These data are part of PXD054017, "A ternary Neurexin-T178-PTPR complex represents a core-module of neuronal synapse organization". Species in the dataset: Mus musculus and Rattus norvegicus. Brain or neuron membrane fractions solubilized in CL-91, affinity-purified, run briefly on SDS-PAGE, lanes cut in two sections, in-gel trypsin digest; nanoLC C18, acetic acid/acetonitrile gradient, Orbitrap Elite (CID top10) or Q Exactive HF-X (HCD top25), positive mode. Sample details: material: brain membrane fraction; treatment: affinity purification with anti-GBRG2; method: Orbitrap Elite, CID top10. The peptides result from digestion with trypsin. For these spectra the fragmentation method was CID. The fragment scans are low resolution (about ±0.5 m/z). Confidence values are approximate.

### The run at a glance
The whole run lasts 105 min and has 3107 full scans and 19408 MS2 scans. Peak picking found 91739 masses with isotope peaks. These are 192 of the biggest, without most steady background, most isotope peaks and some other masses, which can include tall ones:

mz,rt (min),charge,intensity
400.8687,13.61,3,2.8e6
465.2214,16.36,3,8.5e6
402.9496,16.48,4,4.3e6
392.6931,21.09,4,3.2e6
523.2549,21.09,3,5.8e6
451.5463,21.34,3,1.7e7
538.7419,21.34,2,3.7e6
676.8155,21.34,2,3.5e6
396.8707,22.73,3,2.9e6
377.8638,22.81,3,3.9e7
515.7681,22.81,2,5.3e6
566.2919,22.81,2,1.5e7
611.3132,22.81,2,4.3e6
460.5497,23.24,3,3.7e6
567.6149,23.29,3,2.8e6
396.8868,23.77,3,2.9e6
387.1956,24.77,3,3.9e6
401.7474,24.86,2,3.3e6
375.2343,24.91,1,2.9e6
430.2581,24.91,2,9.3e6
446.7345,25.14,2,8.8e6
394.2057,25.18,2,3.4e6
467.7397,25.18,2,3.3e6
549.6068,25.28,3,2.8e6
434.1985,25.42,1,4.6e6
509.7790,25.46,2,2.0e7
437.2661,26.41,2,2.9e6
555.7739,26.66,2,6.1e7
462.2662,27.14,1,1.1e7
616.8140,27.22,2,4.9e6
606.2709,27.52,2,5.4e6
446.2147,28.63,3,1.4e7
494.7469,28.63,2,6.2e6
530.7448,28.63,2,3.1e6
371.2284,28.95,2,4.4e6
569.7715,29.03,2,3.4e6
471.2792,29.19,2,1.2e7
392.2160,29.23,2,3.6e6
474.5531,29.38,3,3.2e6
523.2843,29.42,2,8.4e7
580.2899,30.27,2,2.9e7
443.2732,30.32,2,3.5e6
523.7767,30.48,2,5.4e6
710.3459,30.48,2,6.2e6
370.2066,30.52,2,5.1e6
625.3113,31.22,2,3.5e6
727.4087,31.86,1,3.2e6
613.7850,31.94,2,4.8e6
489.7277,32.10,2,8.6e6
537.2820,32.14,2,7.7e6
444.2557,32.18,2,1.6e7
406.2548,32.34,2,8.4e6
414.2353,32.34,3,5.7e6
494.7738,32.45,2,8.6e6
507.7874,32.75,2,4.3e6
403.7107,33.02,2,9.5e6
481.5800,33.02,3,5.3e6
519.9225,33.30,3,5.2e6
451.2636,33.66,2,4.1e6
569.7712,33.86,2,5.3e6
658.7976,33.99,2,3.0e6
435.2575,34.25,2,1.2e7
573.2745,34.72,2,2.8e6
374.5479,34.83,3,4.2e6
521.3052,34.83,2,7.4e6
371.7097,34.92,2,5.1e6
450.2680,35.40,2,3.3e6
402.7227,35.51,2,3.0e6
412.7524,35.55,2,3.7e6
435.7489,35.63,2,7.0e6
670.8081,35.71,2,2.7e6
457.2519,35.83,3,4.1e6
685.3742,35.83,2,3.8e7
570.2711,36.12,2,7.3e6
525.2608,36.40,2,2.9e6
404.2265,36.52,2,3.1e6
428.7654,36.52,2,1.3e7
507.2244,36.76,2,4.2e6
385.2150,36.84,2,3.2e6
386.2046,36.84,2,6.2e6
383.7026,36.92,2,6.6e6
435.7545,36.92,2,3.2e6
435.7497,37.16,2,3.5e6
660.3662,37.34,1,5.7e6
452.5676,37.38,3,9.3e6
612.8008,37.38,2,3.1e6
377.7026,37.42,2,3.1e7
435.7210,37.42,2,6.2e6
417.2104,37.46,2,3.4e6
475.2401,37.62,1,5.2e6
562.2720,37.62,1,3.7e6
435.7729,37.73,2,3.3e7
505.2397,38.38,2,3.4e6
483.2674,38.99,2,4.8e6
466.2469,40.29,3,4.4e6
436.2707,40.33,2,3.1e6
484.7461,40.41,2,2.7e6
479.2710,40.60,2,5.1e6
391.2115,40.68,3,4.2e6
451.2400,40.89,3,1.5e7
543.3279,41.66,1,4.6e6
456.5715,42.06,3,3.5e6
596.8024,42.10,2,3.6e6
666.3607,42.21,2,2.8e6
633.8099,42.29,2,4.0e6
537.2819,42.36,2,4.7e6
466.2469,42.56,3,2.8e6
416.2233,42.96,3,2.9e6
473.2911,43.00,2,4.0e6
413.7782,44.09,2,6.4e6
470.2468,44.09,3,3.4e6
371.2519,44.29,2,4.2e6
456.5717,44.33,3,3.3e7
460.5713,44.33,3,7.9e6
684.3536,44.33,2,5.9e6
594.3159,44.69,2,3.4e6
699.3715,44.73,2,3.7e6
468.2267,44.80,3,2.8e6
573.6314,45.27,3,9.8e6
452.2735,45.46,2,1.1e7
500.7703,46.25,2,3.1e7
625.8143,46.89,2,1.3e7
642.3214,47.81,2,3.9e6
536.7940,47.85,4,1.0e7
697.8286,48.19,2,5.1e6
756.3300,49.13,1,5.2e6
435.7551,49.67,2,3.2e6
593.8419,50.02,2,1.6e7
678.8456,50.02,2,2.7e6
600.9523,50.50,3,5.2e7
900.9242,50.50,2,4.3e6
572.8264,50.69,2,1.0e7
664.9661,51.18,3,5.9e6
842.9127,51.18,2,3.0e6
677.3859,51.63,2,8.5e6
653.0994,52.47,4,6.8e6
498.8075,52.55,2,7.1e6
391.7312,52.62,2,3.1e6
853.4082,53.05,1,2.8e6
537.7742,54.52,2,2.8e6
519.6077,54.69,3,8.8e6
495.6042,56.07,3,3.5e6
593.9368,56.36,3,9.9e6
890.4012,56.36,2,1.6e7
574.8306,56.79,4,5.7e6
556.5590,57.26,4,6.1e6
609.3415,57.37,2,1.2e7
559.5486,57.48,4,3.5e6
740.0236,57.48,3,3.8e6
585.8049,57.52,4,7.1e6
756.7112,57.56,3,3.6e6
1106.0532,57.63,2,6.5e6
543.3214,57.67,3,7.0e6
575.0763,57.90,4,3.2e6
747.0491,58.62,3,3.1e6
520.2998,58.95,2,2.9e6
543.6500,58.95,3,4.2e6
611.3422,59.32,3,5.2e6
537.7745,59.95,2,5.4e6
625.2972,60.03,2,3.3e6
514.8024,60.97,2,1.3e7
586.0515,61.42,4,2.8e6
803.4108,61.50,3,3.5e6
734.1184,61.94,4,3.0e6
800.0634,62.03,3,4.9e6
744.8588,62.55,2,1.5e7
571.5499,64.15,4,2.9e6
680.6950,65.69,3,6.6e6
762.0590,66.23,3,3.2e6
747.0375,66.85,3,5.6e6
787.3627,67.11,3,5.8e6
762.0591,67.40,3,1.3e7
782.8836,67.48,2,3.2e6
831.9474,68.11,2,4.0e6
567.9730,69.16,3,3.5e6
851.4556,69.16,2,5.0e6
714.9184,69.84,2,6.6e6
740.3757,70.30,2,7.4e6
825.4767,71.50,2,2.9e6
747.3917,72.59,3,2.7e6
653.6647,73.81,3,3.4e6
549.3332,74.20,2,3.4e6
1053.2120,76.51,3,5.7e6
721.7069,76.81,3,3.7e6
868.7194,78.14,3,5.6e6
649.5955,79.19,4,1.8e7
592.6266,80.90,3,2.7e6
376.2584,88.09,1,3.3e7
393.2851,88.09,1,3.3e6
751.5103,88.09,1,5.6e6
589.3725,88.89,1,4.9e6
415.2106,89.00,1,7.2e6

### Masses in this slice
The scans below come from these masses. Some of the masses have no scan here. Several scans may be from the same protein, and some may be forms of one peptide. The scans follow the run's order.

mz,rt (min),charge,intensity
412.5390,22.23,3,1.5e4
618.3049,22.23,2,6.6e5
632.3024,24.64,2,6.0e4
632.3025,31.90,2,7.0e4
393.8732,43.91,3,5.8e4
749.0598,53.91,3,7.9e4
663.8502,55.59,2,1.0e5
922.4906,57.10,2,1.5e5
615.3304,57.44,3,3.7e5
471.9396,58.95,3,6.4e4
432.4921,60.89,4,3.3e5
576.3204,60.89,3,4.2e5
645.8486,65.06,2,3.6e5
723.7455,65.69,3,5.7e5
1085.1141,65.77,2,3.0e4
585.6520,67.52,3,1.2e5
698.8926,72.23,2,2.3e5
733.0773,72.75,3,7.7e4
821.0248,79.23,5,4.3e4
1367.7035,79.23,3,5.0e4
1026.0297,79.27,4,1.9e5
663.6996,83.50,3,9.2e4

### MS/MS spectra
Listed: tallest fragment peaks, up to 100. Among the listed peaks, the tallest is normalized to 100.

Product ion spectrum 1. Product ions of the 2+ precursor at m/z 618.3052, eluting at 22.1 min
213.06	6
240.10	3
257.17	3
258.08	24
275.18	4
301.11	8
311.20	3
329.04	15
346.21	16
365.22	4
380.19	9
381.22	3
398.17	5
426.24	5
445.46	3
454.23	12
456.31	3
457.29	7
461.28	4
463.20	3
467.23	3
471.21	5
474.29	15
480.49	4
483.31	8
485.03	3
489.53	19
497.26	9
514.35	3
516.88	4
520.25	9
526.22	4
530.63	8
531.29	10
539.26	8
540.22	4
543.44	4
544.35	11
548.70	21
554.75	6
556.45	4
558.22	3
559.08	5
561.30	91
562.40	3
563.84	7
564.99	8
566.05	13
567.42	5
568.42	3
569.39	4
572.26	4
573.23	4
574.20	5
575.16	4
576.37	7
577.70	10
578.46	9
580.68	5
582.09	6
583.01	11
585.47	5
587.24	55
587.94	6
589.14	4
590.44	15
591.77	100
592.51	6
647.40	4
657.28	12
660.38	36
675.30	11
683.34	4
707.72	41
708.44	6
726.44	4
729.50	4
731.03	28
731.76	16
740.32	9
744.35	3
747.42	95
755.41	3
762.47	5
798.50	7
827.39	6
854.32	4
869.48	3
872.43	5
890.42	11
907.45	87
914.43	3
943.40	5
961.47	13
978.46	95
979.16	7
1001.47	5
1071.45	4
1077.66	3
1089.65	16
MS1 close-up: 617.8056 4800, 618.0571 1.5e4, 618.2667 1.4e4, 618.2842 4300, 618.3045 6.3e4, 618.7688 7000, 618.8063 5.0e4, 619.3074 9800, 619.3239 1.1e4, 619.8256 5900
Likeliest peptide: TGVAC[+57.0215]SVSQAQK, probability 99%
Assignments: y(2) 275.18 | y(3) 346.21 | y(4) 474.29 | y(5) 561.30 | y(6) 660.38 | y(7) 747.42 | y(8) 907.45 | y(8)++ 454.23 | y(9) 978.46 | y(10)++ 539.26 | b(3) 258.08 | b(6) 576.37 | b(7) 675.30 | b(8) 762.47 | b(9) 890.42 | b(10) 961.47 | b(11) 1089.65 | y(2)-H2O 257.17 | y(4)-H2O 456.31 | y(4)-NH3 457.29 | y(5)-NH3 544.35 | y(7)-H2O 729.50 | b(3)-H2O 240.10 | b(4)-H2O 311.20 | b(5)-H2O 471.21 | b(6)-H2O 558.22 | b(7)-H2O 657.28 | b(8)-H2O 744.35 | b(9)-H2O 872.43 | b(10)-H2O 943.40 | b(11)-H2O 1071.45 | a(4) 301.11 | a(5) 461.28 | y(5) M+1 562.40

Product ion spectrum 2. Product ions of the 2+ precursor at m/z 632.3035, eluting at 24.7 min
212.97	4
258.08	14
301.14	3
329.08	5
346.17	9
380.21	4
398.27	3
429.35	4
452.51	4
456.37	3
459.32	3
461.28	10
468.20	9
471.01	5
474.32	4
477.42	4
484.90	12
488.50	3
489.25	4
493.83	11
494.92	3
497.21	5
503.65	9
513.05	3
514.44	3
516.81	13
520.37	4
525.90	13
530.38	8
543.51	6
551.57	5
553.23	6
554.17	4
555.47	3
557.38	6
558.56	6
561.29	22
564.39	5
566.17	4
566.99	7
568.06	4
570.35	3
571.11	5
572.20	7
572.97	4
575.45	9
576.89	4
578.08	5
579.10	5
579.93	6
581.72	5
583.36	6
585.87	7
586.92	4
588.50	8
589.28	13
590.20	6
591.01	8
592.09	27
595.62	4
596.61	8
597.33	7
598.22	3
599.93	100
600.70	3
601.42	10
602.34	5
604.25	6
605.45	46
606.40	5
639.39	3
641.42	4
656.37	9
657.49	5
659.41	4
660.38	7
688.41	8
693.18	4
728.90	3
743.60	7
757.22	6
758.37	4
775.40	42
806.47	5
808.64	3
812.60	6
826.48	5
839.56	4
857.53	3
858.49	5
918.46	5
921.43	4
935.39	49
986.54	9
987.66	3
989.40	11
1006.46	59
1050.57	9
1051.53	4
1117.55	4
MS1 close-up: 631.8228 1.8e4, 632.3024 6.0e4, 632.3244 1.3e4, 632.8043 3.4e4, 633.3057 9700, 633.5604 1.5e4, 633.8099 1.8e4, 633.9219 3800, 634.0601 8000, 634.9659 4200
Relative to scan 1, the neutral mass is about 28.00 Da heavier. The peaks in common include that scan's b(3), y(3) and y(4). Shifted by that mass: scan 1's b(10) to 989.40, b(11) to 1117.55, y(5) to 589.28, y(6) to 688.41, y(7) to 775.40.
Likeliest peptide: TGVAC[+57.0215]SVS[+27.9949]QAQK, probability 55%; alternatively TGVAC[+57.0215]S[+27.9949]VSQAQK, probability 30%
These differ only in where the modification sits.
Assignments, taking the likeliest candidate: y(3) 346.17 | y(4) 474.32 | y(5) 589.28 | y(6) 688.41 | y(7) 775.40 | y(8) 935.39 | y(8)++ 468.20 | y(9) 1006.46 | y(9)++ 503.65 | b(3) 258.08 | b(5) 489.25 | b(10) 989.40 | b(11) 1117.55 | y(5)-NH3 572.20 | a(4) 301.14 | a(5) 461.28 | y(5) M+1 590.20

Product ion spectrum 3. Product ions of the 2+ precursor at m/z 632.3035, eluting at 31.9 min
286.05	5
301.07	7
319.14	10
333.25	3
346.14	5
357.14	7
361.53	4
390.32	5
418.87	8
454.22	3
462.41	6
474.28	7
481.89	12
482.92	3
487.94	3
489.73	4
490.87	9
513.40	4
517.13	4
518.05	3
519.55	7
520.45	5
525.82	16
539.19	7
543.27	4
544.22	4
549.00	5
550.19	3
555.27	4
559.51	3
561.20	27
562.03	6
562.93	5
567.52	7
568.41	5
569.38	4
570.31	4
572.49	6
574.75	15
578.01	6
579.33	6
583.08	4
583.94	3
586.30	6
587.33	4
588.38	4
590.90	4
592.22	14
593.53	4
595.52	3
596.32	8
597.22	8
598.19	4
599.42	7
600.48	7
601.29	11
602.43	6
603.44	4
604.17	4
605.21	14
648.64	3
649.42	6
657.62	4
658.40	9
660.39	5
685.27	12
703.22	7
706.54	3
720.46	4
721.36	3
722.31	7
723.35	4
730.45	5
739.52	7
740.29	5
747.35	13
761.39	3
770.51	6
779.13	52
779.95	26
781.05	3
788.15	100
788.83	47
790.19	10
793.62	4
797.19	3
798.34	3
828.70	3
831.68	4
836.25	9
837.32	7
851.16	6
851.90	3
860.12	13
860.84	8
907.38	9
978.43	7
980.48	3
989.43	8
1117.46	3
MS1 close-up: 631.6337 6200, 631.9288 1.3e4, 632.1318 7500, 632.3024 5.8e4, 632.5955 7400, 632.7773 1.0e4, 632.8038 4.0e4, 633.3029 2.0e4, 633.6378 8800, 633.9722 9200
Relative to scan 1, the neutral mass is about 28.00 Da heavier. The peaks in common include that scan's y(3), y(4), y(5), y(6), y(7), y(8) and y(9). Shifted by that mass: scan 1's b(3) to 286.05, b(6) to 604.17, b(7) to 703.22, b(8) to 790.19, b(10) to 989.43.
Likeliest peptide: [+27.9949]-TGVAC[+57.0215]SVSQAQK, probability 75%; alternatively T[+27.9949]GVAC[+57.0215]SVSQAQK, probability 10%
These differ only in where the modification sits.
Assignments, taking the likeliest candidate: y(3) 346.14 | y(4) 474.28 | y(5) 561.20 | y(6) 660.39 | y(7) 747.35 | y(8) 907.38 | y(9) 978.43 | b(3) 286.05 | b(4) 357.14 | b(5) 517.13 | b(6) 604.17 | b(7) 703.22 | b(8) 790.19 | b(10) 989.43 | y(5)-H2O 543.27 | b(7)-H2O 685.27 | y(5) M+1 562.03

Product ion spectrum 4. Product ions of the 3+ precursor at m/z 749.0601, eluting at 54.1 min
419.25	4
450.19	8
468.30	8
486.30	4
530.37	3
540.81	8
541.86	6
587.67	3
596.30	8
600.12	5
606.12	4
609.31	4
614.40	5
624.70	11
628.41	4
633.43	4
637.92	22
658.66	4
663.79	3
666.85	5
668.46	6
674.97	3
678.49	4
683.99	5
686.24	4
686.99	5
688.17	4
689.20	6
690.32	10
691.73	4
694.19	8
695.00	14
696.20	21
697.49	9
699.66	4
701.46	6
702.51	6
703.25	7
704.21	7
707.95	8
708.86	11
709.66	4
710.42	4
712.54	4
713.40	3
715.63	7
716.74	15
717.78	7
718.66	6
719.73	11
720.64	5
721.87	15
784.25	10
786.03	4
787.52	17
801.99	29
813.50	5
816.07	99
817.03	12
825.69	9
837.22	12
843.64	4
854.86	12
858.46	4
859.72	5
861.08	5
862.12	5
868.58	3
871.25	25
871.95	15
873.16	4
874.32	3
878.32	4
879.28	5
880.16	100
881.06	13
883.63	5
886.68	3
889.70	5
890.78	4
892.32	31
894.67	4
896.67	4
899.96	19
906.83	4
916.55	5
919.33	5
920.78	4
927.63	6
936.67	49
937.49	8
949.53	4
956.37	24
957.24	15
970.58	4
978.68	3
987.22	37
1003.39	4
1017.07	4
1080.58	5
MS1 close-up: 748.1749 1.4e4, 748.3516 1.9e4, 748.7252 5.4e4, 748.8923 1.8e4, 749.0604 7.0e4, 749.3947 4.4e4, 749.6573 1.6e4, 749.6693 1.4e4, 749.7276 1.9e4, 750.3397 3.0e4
Likeliest peptide: GTLTLQGDALSQADVNLKM[+15.9949]PR picked at isotope +1, probability 95%
Assignments: y(3) 419.25 | y(11)++ 637.92 | y(14)++ 787.52 | y(15)++ 816.07 | y(16)++ 880.16 | y(17)++ 936.67 | y(19)+++ 696.20 | b(5) 486.30 | b(6) 614.40 | b(6)-H2O 596.30 | y(18)++ or b(19)++ 987.22

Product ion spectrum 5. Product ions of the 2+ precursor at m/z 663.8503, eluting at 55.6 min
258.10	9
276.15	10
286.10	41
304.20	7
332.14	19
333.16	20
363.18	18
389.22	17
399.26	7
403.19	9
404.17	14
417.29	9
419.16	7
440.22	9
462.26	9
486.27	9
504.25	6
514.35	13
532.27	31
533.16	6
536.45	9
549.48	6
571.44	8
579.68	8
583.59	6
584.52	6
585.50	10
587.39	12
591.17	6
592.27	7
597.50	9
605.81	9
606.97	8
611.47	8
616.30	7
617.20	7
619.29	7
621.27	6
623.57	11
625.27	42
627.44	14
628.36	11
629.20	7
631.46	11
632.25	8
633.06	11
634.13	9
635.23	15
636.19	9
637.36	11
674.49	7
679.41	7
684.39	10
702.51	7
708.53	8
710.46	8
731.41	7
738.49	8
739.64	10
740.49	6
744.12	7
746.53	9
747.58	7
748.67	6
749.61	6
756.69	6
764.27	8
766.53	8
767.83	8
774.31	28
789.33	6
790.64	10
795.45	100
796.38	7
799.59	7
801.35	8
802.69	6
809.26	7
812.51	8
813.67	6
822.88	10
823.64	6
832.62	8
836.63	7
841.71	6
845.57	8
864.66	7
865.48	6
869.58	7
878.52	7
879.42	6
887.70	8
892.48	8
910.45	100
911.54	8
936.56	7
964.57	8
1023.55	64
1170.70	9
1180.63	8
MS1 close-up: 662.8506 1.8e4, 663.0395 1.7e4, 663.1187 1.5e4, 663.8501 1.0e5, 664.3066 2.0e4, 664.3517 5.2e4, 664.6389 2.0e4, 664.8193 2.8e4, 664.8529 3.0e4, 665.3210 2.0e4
Likeliest peptide: [+27.9949]-KFLDGIYVSEK, probability 80%; alternatively K[+27.9949]FLDGIYVSEK, probability 10%
These differ only in where the modification sits.
Assignments, taking the likeliest candidate: y(3) 363.18 | y(4) 462.26 | y(5) 625.27 | y(6) 738.49 | y(7) 795.45 | y(8) 910.45 | y(9) 1023.55 | y(10) 1170.70 | b(2) 304.20 | b(3) 417.29 | b(4) 532.27 | b(6) 702.51 | b(7) 865.48 | b(8) 964.57 | b(10) 1180.63 | y(2)-H2O 258.10 | y(8)-H2O 892.48 | b(2)-H2O 286.10 | b(3)-H2O 399.26 | b(4)-H2O 514.35 | b(6)-H2O 684.39 | a(3) 389.22 | a(4) 504.25 | a(8) 936.56 | y(2) or a(2) 276.15 | b(4) M+1 533.16 | y(7) M+1 796.38 | y(8) M+1 911.54

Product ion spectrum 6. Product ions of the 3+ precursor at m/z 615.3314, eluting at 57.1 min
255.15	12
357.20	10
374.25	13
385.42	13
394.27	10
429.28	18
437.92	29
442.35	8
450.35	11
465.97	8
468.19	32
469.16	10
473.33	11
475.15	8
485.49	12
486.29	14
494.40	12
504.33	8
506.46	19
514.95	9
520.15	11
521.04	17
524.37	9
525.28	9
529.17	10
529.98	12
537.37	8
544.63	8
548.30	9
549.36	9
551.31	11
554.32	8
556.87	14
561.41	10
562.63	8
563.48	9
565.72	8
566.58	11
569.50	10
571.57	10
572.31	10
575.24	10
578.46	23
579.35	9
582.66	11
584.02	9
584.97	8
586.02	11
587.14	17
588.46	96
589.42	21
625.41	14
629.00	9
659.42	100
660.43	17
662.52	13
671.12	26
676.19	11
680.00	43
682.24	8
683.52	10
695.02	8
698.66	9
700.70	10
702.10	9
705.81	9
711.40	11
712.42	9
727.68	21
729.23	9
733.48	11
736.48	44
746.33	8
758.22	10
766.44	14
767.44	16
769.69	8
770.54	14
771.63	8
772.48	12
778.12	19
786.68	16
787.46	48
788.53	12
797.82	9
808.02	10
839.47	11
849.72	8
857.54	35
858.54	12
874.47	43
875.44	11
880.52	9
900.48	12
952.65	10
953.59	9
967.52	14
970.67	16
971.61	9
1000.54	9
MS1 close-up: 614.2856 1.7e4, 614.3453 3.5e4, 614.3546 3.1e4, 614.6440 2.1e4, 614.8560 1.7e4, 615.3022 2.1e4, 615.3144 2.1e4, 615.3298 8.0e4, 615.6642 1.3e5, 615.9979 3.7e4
Likeliest peptide: GTLTLQGDALSQADVNLK, probability 99%
Assignments: y(3) 374.25 | y(4) 473.33 | y(5) 588.46 | y(6) 659.42 | y(7) 787.46 | y(8) 874.47 | y(9)++ 494.40 | y(13)++ 680.00 | y(14)++ 736.48 | b(5) 486.29 | b(9) 857.54 | b(9)++ 429.28 | b(13)++ 629.00 | b(17)++ 849.72 | b(5)-H2O 468.19 | b(5)-H2O M+1 469.16 | y(5) M+1 589.42 | y(6) M+1 660.43 | y(7) M+1 788.53 | b(9) M+1 858.54 | y(8) M+1 875.44

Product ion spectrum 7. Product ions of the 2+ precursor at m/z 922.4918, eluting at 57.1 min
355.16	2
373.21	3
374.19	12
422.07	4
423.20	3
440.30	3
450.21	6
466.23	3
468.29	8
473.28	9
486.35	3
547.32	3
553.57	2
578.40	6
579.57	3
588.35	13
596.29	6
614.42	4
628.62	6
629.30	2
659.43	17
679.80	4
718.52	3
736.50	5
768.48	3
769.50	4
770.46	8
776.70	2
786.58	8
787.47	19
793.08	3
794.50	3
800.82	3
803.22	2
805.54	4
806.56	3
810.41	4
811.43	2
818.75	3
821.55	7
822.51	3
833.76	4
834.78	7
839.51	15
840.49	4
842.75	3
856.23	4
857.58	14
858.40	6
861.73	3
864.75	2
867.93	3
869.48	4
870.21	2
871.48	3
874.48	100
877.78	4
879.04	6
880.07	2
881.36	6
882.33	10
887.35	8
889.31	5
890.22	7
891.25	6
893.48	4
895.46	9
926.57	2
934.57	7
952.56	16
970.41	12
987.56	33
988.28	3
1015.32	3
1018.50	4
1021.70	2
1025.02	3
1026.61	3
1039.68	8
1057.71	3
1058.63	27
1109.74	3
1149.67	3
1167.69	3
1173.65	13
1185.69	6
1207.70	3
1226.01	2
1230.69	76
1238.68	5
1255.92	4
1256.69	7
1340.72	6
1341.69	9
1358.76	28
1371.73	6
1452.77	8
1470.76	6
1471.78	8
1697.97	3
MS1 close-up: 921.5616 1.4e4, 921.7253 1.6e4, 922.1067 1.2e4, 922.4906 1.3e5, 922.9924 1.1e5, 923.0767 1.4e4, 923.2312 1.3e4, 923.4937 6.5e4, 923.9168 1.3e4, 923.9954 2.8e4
The same neutral mass as scan 6, in a different charge state and at about the same time. The peaks in common include scan 6's b(5), b(9), y(3), y(4), y(5), y(6), y(7) and y(8).
Likeliest peptide: GTLTLQGDALSQADVNLK, probability 99%
Assignments: y(3) 374.19 | y(4) 473.28 | y(5) 588.35 | y(6) 659.43 | y(7) 787.47 | y(8) 874.48 | y(9) 987.56 | y(10) 1058.63 | y(11) 1173.65 | y(12) 1230.69 | y(13) 1358.76 | y(14) 1471.78 | b(4) 373.21 | b(5) 486.35 | b(6) 614.42 | b(8) 786.58 | b(9) 857.58 | b(10) 970.41 | b(11) 1057.71 | b(12) 1185.69 | b(13) 1256.69 | b(14) 1371.73 | b(15) 1470.76 | b(17) 1697.97 | y(7)-NH3 770.46 | y(13)-H2O 1340.72 | y(13)-NH3 1341.69 | b(4)-H2O 355.16 | b(5)-H2O 468.29 | b(6)-H2O 596.29 | b(8)-H2O 768.48 | b(9)-H2O 839.51 | b(10)-H2O 952.56 | b(12)-H2O 1167.69 | b(13)-H2O 1238.68 | b(15)-H2O 1452.77 | b(9) M+1 858.40

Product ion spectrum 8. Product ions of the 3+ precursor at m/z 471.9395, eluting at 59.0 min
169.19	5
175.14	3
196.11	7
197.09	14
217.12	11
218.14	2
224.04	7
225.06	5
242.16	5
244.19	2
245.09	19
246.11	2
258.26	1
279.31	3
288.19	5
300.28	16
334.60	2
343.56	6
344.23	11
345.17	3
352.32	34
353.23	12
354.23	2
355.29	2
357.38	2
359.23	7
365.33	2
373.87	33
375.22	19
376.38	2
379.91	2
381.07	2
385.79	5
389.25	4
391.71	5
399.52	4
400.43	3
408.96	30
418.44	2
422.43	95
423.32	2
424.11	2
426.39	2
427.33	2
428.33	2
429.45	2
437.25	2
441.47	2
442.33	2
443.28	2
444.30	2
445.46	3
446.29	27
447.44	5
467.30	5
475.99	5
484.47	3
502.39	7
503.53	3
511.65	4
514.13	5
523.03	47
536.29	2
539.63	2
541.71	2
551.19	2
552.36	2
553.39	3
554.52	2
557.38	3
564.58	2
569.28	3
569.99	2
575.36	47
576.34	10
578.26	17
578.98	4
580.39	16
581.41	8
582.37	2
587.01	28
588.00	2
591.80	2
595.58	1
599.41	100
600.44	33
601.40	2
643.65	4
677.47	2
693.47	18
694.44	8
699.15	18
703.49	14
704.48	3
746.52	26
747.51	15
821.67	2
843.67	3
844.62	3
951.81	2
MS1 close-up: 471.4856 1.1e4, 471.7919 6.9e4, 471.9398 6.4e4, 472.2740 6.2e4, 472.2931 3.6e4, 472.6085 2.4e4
Likeliest peptide: QLQDILKEASLR, probability 99%
Assignments: y(1) 175.14 | y(3) 375.22 | y(4) 446.29 | y(5) 575.36 | y(6) 703.49 | y(6)++ 352.32 | y(7)++ 408.96 | y(9)++ 523.03 | y(10)++ 587.01 | b(2) 242.16 | b(5)-H2O 580.39 | b(6)-H2O 693.47 | y(3) M+1 376.38 | y(4) M+1 447.44 | y(5) M+1 576.34 | b(6)-H2O M+1 694.44 | y(6) M+1 704.48

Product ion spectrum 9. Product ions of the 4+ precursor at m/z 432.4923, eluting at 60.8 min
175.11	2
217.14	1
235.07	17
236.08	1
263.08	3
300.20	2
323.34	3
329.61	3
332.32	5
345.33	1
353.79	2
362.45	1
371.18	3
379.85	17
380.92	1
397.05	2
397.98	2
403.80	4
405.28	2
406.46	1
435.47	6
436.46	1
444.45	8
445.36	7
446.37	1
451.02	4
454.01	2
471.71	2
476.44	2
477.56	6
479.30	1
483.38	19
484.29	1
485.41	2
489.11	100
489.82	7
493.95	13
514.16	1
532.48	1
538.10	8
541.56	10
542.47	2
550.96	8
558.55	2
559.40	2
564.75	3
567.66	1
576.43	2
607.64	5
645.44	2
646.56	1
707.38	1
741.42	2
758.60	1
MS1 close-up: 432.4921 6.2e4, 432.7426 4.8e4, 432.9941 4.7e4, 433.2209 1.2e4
Likeliest peptide: DFNHINVELSLLGKK, probability 99%
Assignments: y(3) 332.32 | y(6) 645.44 | y(6)++ 323.34 | y(7)++ 379.85 | y(8)++ 444.45 | y(9)++ 493.95 | y(10)++ 550.96 | y(11)++ 607.64 | y(13)+++ 489.11 | b(2) 263.08 | b(6) 741.42 | a(2) 235.07 | y(13)-H2O+++ or y(13)-NH3+++ 483.38 | y(6) M+1 646.56

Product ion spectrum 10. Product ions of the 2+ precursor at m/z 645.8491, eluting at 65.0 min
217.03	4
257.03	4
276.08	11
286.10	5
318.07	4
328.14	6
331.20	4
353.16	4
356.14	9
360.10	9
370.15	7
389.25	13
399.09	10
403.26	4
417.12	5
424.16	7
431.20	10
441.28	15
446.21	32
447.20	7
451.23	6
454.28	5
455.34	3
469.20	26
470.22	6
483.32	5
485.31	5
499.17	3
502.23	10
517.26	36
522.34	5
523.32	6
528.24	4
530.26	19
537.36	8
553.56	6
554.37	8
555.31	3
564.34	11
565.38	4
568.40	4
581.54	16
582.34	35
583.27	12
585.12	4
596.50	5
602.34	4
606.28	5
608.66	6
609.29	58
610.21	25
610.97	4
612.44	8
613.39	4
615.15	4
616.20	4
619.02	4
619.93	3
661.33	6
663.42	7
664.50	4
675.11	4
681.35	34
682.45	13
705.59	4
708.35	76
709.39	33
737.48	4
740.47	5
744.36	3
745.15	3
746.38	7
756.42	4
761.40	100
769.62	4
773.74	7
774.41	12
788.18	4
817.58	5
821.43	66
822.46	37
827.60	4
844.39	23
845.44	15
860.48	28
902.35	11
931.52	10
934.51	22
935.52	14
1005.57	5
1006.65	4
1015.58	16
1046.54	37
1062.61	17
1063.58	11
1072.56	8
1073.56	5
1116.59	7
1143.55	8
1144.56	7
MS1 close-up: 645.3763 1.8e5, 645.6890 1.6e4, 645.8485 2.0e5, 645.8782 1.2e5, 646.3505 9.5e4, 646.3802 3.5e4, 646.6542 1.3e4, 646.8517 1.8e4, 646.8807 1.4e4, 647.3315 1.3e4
Likeliest peptide: LMDAVMLQLTR, probability 99%
Assignments: y(2) 276.08 | y(3) 389.25 | y(4) 517.26 | y(6) 761.40 | y(7) 860.48 | y(8) 931.52 | y(9) 1046.54 | b(3) 360.10 | b(4) 431.20 | b(5) 530.26 | b(6) 661.33 | b(7) 774.41 | b(8) 902.35 | b(9) 1015.58 | b(10) 1116.59 | y(5)-H2O 612.44 | y(6)-NH3 744.36 | b(7)-H2O 756.42 | a(2) 217.03 | a(4) 403.26 | a(5) 502.23 | a(7) 746.38

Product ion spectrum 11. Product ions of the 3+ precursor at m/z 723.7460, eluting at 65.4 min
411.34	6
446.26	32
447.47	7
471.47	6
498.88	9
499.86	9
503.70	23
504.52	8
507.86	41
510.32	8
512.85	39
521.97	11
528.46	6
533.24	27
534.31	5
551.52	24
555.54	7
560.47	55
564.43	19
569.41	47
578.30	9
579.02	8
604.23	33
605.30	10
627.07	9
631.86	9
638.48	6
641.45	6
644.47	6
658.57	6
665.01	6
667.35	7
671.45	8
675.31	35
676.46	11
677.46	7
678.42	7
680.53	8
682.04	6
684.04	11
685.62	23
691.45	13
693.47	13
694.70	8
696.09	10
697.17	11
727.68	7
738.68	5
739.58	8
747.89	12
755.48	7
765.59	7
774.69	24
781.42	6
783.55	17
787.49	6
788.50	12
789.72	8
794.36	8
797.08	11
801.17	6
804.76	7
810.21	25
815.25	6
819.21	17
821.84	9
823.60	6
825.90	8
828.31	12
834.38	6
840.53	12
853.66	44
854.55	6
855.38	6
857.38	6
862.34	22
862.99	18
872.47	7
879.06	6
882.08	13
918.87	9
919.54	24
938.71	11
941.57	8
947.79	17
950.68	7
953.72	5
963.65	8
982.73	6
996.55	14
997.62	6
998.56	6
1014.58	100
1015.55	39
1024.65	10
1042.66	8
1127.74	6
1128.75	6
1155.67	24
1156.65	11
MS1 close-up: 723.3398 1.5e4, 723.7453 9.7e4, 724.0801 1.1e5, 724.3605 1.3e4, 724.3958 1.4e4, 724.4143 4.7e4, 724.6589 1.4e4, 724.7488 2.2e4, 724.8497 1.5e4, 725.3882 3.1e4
Likeliest peptide: SRLTTPATLTLPEIAASGLTR, probability 99%
Assignments: y(4) 446.26 | y(5) 533.24 | y(6) 604.23 | y(7) 675.31 | y(8) 788.50 | y(10) 1014.58 | y(10)++ 507.86 | y(11)++ 564.43 | y(13)++ 671.45 | y(19)++ 963.65 | b(9) 941.57 | b(10) 1042.66 | b(10)++ 521.97 | b(11) 1155.67 | b(11)++ 578.30 | b(12)++ 627.07 | b(13)++ 691.45 | b(14)++ 747.89 | b(15)++ 783.55 | b(16)++ 819.21 | b(19)++ 947.79 | b(10)-H2O++ 512.85 | b(11)-H2O++ 569.41 | b(17)-H2O++ 853.66 | b(18)-H2O++ 882.08 | y(5) M+1 534.31 | y(6) M+1 605.30 | y(7) M+1 676.46 | y(10) M+1 1015.55 | b(11) M+1 1156.65

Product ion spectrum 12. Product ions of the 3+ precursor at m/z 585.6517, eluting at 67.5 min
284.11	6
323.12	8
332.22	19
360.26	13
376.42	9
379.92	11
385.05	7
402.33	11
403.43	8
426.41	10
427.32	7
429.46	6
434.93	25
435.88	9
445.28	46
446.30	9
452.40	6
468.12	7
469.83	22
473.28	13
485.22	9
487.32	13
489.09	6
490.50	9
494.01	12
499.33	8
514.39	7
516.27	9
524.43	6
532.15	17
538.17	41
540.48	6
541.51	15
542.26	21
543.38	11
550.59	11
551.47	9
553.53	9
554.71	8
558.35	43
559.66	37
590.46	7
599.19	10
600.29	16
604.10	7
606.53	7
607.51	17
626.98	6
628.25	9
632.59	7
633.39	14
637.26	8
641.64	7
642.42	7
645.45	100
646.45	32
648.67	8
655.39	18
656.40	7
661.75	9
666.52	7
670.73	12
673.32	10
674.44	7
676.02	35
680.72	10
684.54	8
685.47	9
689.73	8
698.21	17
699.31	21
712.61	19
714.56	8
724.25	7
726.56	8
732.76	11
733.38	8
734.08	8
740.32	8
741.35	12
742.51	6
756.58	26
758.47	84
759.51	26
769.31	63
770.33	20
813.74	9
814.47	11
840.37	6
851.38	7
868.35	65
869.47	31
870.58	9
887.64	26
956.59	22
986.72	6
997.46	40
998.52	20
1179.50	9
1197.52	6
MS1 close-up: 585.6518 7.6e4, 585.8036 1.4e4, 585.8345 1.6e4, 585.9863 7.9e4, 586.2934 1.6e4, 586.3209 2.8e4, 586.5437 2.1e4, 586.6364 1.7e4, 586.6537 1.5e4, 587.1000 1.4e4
Compared with scan 9, this peptide measures about 27.99 Da heavier. The peaks in common include scan 9's y(3), y(6), y(7)++, y(9)++ and y(11)++. Moved by the same mass: scan 9's b(6) to 769.31.
Likeliest peptide: [+27.9949]-DFNHINVELSLLGKK, probability 75%; alternatively anything else, probability 25%
Assignments: y(3) 332.22 | y(4) 445.28 | y(5) 558.35 | y(6) 645.45 | y(7) 758.47 | y(7)++ 379.92 | y(8) 887.64 | y(9) 986.72 | y(9)++ 494.01 | y(11)++ 607.51 | y(12)++ 676.02 | y(14)+++ 538.17 | b(4) 542.26 | b(6) 769.31 | b(7) 868.35 | b(7)++ 434.93 | b(8) 997.46 | b(8)++ 499.33 | b(10) 1197.52 | b(12)++ 712.61 | b(5)-H2O 637.26 | b(7)-NH3 851.38 | b(10)-H2O 1179.50 | a(6) or b(13)++ 741.35 | y(4) M+1 446.30 | y(6) M+1 646.45 | y(7) M+1 759.51 | b(6) M+1 770.33 | b(7) M+1 869.47 | b(8) M+1 998.52

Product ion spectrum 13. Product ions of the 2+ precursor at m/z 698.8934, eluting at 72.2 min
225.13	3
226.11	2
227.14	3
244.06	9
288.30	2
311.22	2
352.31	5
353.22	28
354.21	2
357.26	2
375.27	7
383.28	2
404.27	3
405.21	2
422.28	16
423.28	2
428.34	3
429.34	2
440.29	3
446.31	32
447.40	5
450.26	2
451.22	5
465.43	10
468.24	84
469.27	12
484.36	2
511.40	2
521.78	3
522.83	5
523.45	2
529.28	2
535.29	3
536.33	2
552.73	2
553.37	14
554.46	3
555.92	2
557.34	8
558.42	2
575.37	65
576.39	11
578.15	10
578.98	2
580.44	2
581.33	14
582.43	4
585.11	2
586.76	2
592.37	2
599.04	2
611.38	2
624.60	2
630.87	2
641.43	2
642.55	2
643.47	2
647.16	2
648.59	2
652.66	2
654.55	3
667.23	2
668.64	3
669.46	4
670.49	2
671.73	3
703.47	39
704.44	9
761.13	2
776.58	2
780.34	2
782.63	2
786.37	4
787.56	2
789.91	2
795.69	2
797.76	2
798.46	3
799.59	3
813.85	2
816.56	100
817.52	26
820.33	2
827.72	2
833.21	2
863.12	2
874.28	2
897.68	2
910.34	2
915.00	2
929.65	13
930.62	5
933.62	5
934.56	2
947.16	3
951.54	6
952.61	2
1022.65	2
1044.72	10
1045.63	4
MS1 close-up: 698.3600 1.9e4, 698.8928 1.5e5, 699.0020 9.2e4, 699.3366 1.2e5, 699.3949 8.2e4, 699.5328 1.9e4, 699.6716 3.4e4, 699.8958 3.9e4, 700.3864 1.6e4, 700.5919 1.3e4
Relative to scan 8, the neutral mass is about 17.02 Da lighter. The peaks in common include scan 8's y(3), y(4), y(5), y(6) and y(9)++. Shifted by that mass: scan 8's b(2) to 225.13.
Likeliest peptide: [-17.0265]-QLQDILKEASLR, probability 99%
Assignments: y(3) 375.27 | y(4) 446.31 | y(5) 575.37 | y(6) 703.47 | y(7) 816.56 | y(8) 929.65 | y(8)++ 465.43 | y(9) 1044.72 | y(9)++ 522.83 | b(2) 225.13 | b(3) 353.22 | b(4) 468.24 | b(5) 581.33 | b(8) 951.54 | b(9) 1022.65 | y(4)-H2O 428.34 | y(5)-H2O 557.34 | y(7)-H2O 798.46 | y(10)-H2O++ 578.15 | b(4)-H2O 450.26 | b(4)-NH3 451.22 | b(8)-H2O 933.62 | a(4) 440.29 | a(5) 553.37 | b(3) M+1 354.21 | y(4) M+1 447.40 | b(4) M+1 469.27 | y(5) M+1 576.39 | b(5) M+1 582.43 | y(6) M+1 704.44 | y(7) M+1 817.52 | y(8) M+1 930.62 | b(8) M+1 952.61 | y(9) M+1 1045.63

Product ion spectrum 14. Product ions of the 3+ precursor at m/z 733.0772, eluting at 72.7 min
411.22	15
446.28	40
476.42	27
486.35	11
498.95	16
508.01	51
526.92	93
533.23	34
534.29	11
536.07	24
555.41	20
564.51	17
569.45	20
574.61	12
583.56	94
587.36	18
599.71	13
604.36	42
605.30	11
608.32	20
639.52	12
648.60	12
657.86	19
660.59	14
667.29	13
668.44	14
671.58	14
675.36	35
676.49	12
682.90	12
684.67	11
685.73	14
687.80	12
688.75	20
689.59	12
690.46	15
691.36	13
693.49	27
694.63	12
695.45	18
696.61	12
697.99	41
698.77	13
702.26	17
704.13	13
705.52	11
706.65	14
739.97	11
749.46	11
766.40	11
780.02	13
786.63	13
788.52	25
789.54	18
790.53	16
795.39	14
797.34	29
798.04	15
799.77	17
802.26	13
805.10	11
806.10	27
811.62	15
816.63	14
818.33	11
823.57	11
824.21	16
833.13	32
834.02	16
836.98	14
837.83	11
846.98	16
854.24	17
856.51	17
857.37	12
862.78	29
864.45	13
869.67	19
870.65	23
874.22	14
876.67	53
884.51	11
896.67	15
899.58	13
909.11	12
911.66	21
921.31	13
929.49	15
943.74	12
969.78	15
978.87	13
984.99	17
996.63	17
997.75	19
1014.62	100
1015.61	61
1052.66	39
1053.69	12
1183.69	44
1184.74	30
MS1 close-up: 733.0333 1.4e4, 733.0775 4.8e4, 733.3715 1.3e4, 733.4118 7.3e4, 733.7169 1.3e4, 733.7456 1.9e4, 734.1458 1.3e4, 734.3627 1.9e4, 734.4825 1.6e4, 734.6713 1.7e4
Compared with scan 11, the neutral mass is about 27.99 Da heavier. The peaks in common include that scan's y(5), y(6), y(7), y(8), y(10), y(10)++, y(11)++ and y(13)++. Moved by the same mass, divided by the ion's charge: scan 11's b(11) to 1183.69, b(13)++ to 705.52, b(16)++ to 833.13.
Likeliest peptide: [+27.9949]-SRLTTPATLTLPEIAASGLTR, probability 55%; alternatively S[+27.9949]RLTTPATLTLPEIAASGLTR, probability 15%; alternatively SRLT[+27.9949]TPATLTLPEIAASGLTR, probability 10%; alternatively anything else, probability 20%
These differ only in where the modification sits.
Assignments, taking the likeliest candidate: y(4) 446.28 | y(5) 533.23 | y(6) 604.36 | y(7) 675.36 | y(8) 788.52 | y(10) 1014.62 | y(10)++ 508.01 | y(11)++ 564.51 | y(13)++ 671.58 | y(16)++ 806.10 | b(4) 486.35 | b(5) 587.36 | b(11) 1183.69 | b(13)++ 705.52 | b(16)++ 833.13 | b(17)++ 876.67 | b(10)-H2O++ 526.92 | b(11)-H2O++ 583.56 | b(8) or y(17)++ 856.51 | y(5) M+1 534.29 | y(6) M+1 605.30 | y(7) M+1 676.49 | y(10) M+1 1015.61 | b(11) M+1 1184.74

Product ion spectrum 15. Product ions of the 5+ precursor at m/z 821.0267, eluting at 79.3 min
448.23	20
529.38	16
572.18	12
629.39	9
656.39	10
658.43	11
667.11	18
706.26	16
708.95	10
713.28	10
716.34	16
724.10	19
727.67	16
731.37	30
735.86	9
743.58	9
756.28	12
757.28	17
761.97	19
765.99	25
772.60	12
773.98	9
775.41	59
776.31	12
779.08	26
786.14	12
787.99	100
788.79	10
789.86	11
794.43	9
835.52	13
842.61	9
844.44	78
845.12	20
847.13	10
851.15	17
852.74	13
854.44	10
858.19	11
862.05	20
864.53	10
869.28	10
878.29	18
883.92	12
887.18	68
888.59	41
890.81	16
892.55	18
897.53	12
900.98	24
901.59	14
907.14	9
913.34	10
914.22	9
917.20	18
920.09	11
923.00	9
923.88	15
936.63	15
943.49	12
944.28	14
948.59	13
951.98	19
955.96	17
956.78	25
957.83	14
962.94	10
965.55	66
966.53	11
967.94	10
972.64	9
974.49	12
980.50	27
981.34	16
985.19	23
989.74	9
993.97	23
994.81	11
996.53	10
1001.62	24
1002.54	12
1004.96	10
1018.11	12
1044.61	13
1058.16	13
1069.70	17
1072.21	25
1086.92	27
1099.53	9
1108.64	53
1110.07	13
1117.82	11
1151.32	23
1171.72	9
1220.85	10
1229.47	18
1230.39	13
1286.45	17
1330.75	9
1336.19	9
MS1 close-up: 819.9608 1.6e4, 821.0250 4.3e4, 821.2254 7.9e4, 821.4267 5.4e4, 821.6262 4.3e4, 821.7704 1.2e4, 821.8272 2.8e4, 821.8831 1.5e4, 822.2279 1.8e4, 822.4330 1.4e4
Likeliest peptide: TGVAC[+57.0215]SVSQAQKDELILEGNDIELVSNSAALIQQATTVK, probability 99%
Assignments: y(4) 448.23 | y(7) 775.41 | y(8) 888.59 | y(9) 1001.62 | y(17)++ 887.18 | y(20)++ 1058.16 | y(22)++ 1151.32 | b(15)++ 787.99 | b(16)++ 844.44 | b(18)++ 965.55 | b(19)++ 993.97 | b(21)++ 1108.64 | y(7) M+1 776.31 | y(9) M+1 1002.54

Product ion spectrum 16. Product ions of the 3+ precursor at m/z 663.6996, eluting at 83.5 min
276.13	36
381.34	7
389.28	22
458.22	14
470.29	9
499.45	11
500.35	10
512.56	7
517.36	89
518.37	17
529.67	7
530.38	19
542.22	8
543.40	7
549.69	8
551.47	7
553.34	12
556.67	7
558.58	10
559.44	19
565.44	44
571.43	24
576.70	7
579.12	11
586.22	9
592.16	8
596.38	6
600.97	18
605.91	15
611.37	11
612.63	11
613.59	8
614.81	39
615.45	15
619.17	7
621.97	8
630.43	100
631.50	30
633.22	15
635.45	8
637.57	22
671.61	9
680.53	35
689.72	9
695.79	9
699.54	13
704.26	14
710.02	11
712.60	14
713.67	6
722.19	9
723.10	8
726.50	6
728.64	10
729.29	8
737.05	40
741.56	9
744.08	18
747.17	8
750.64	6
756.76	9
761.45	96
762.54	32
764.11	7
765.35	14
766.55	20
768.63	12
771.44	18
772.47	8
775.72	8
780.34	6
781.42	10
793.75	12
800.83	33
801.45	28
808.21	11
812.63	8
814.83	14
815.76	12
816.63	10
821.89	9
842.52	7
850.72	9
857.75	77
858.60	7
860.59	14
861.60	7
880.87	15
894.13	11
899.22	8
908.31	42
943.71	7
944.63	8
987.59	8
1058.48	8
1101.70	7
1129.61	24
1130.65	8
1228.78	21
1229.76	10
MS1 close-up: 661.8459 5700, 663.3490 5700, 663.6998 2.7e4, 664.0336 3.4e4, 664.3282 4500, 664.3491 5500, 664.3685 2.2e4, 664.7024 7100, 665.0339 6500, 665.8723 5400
Relative to scan 10, this peptide measures about 698.39 Da heavier. Shared peaks include that scan's y(2), y(3), y(4), y(6) and y(7). Moved by the same mass: scan 10's b(3) to 1058.48 (b(10) here), b(4) to 1129.61 (b(11) here), b(5) to 1228.78 (b(12) here).
Likeliest peptide: TGAEVLKLMDAVMLQLTR, probability 99%
Assignments: y(2) 276.13 | y(3) 389.28 | y(4) 517.36 | y(5) 630.43 | y(6) 761.45 | y(6)++ 381.34 | y(7) 860.59 | y(12)++ 710.02 | y(13)++ 766.55 | y(17)++ 944.63 | b(5) 458.22 | b(6) 571.43 | b(7) 699.54 | b(8) 812.63 | b(10) 1058.48 | b(11) 1129.61 | b(11)++ 565.44 | b(12) 1228.78 | b(12)++ 614.81 | b(13)++ 680.53 | b(14)++ 737.05 | b(15)++ 800.83 | b(16)++ 857.75 | b(17)++ 908.31 | y(7)-H2O 842.52 | b(6)-H2O 553.34 | y(4) M+1 518.37 | y(5) M+1 631.50 | y(6) M+1 762.54 | y(7) M+1 861.60 | b(11) M+1 1130.65 | b(12) M+1 1229.76

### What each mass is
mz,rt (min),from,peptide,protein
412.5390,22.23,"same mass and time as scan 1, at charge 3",TGVAC[+57.0215]SVSQAQK,Rpl9
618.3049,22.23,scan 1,TGVAC[+57.0215]SVSQAQK,Rpl9
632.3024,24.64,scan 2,TGVAC[+57.0215]SVS[+27.9949]QAQK (site uncertain),Rpl9
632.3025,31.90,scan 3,[+27.9949]-TGVAC[+57.0215]SVSQAQK (site uncertain),Rpl9
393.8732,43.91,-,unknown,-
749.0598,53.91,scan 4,GTLTLQGDALSQADVNLKM[+15.9949]PR picked at isotope +1,Rogdi
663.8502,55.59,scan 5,[+27.9949]-KFLDGIYVSEK (site uncertain),Rpl9
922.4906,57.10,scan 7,GTLTLQGDALSQADVNLK,Rogdi
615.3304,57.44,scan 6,GTLTLQGDALSQADVNLK,Rogdi
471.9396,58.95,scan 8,QLQDILKEASLR,Rogdi
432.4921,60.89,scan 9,DFNHINVELSLLGKK,Rpl9
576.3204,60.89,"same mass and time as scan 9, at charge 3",DFNHINVELSLLGKK,Rpl9
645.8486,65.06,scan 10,LMDAVMLQLTR,Rogdi
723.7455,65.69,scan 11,SRLTTPATLTLPEIAASGLTR,Rogdi
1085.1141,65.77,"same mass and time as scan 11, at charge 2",SRLTTPATLTLPEIAASGLTR,Rogdi
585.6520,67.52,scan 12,[+27.9949]-DFNHINVELSLLGKK (uncertain),"Rpl9, if the peptide is right"
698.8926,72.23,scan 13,[-17.0265]-QLQDILKEASLR,Rogdi
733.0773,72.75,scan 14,[+27.9949]-SRLTTPATLTLPEIAASGLTR (uncertain),"Rogdi, if the peptide is right"
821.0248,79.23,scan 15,TGVAC[+57.0215]SVSQAQKDELILEGNDIELVSNSAALIQQATTVK,Rpl9
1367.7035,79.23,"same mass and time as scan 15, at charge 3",TGVAC[+57.0215]SVSQAQKDELILEGNDIELVSNSAALIQQATTVK,Rpl9
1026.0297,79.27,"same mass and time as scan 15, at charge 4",TGVAC[+57.0215]SVSQAQKDELILEGNDIELVSNSAALIQQATTVK,Rpl9
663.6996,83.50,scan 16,TGAEVLKLMDAVMLQLTR,Rogdi

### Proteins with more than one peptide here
- Scans 1, 2, 3, 5, 9 and 15: 4 peptides of Large ribosomal subunit protein uL6 (Rpl9, P51410). These scans cover residues 37-51, 130-168 and 174-184 of its 192 residues. Scan 12 may belong here too.
- Scans 4, 6, 7, 8, 10, 11, 13 and 16: 6 peptides of Protein rogdi homolog (Rogdi, Q3TDK6). These scans cover residues 33-44, 73-93, 138-155 and 158-178 of its 287 residues. Scan 14 may belong here too.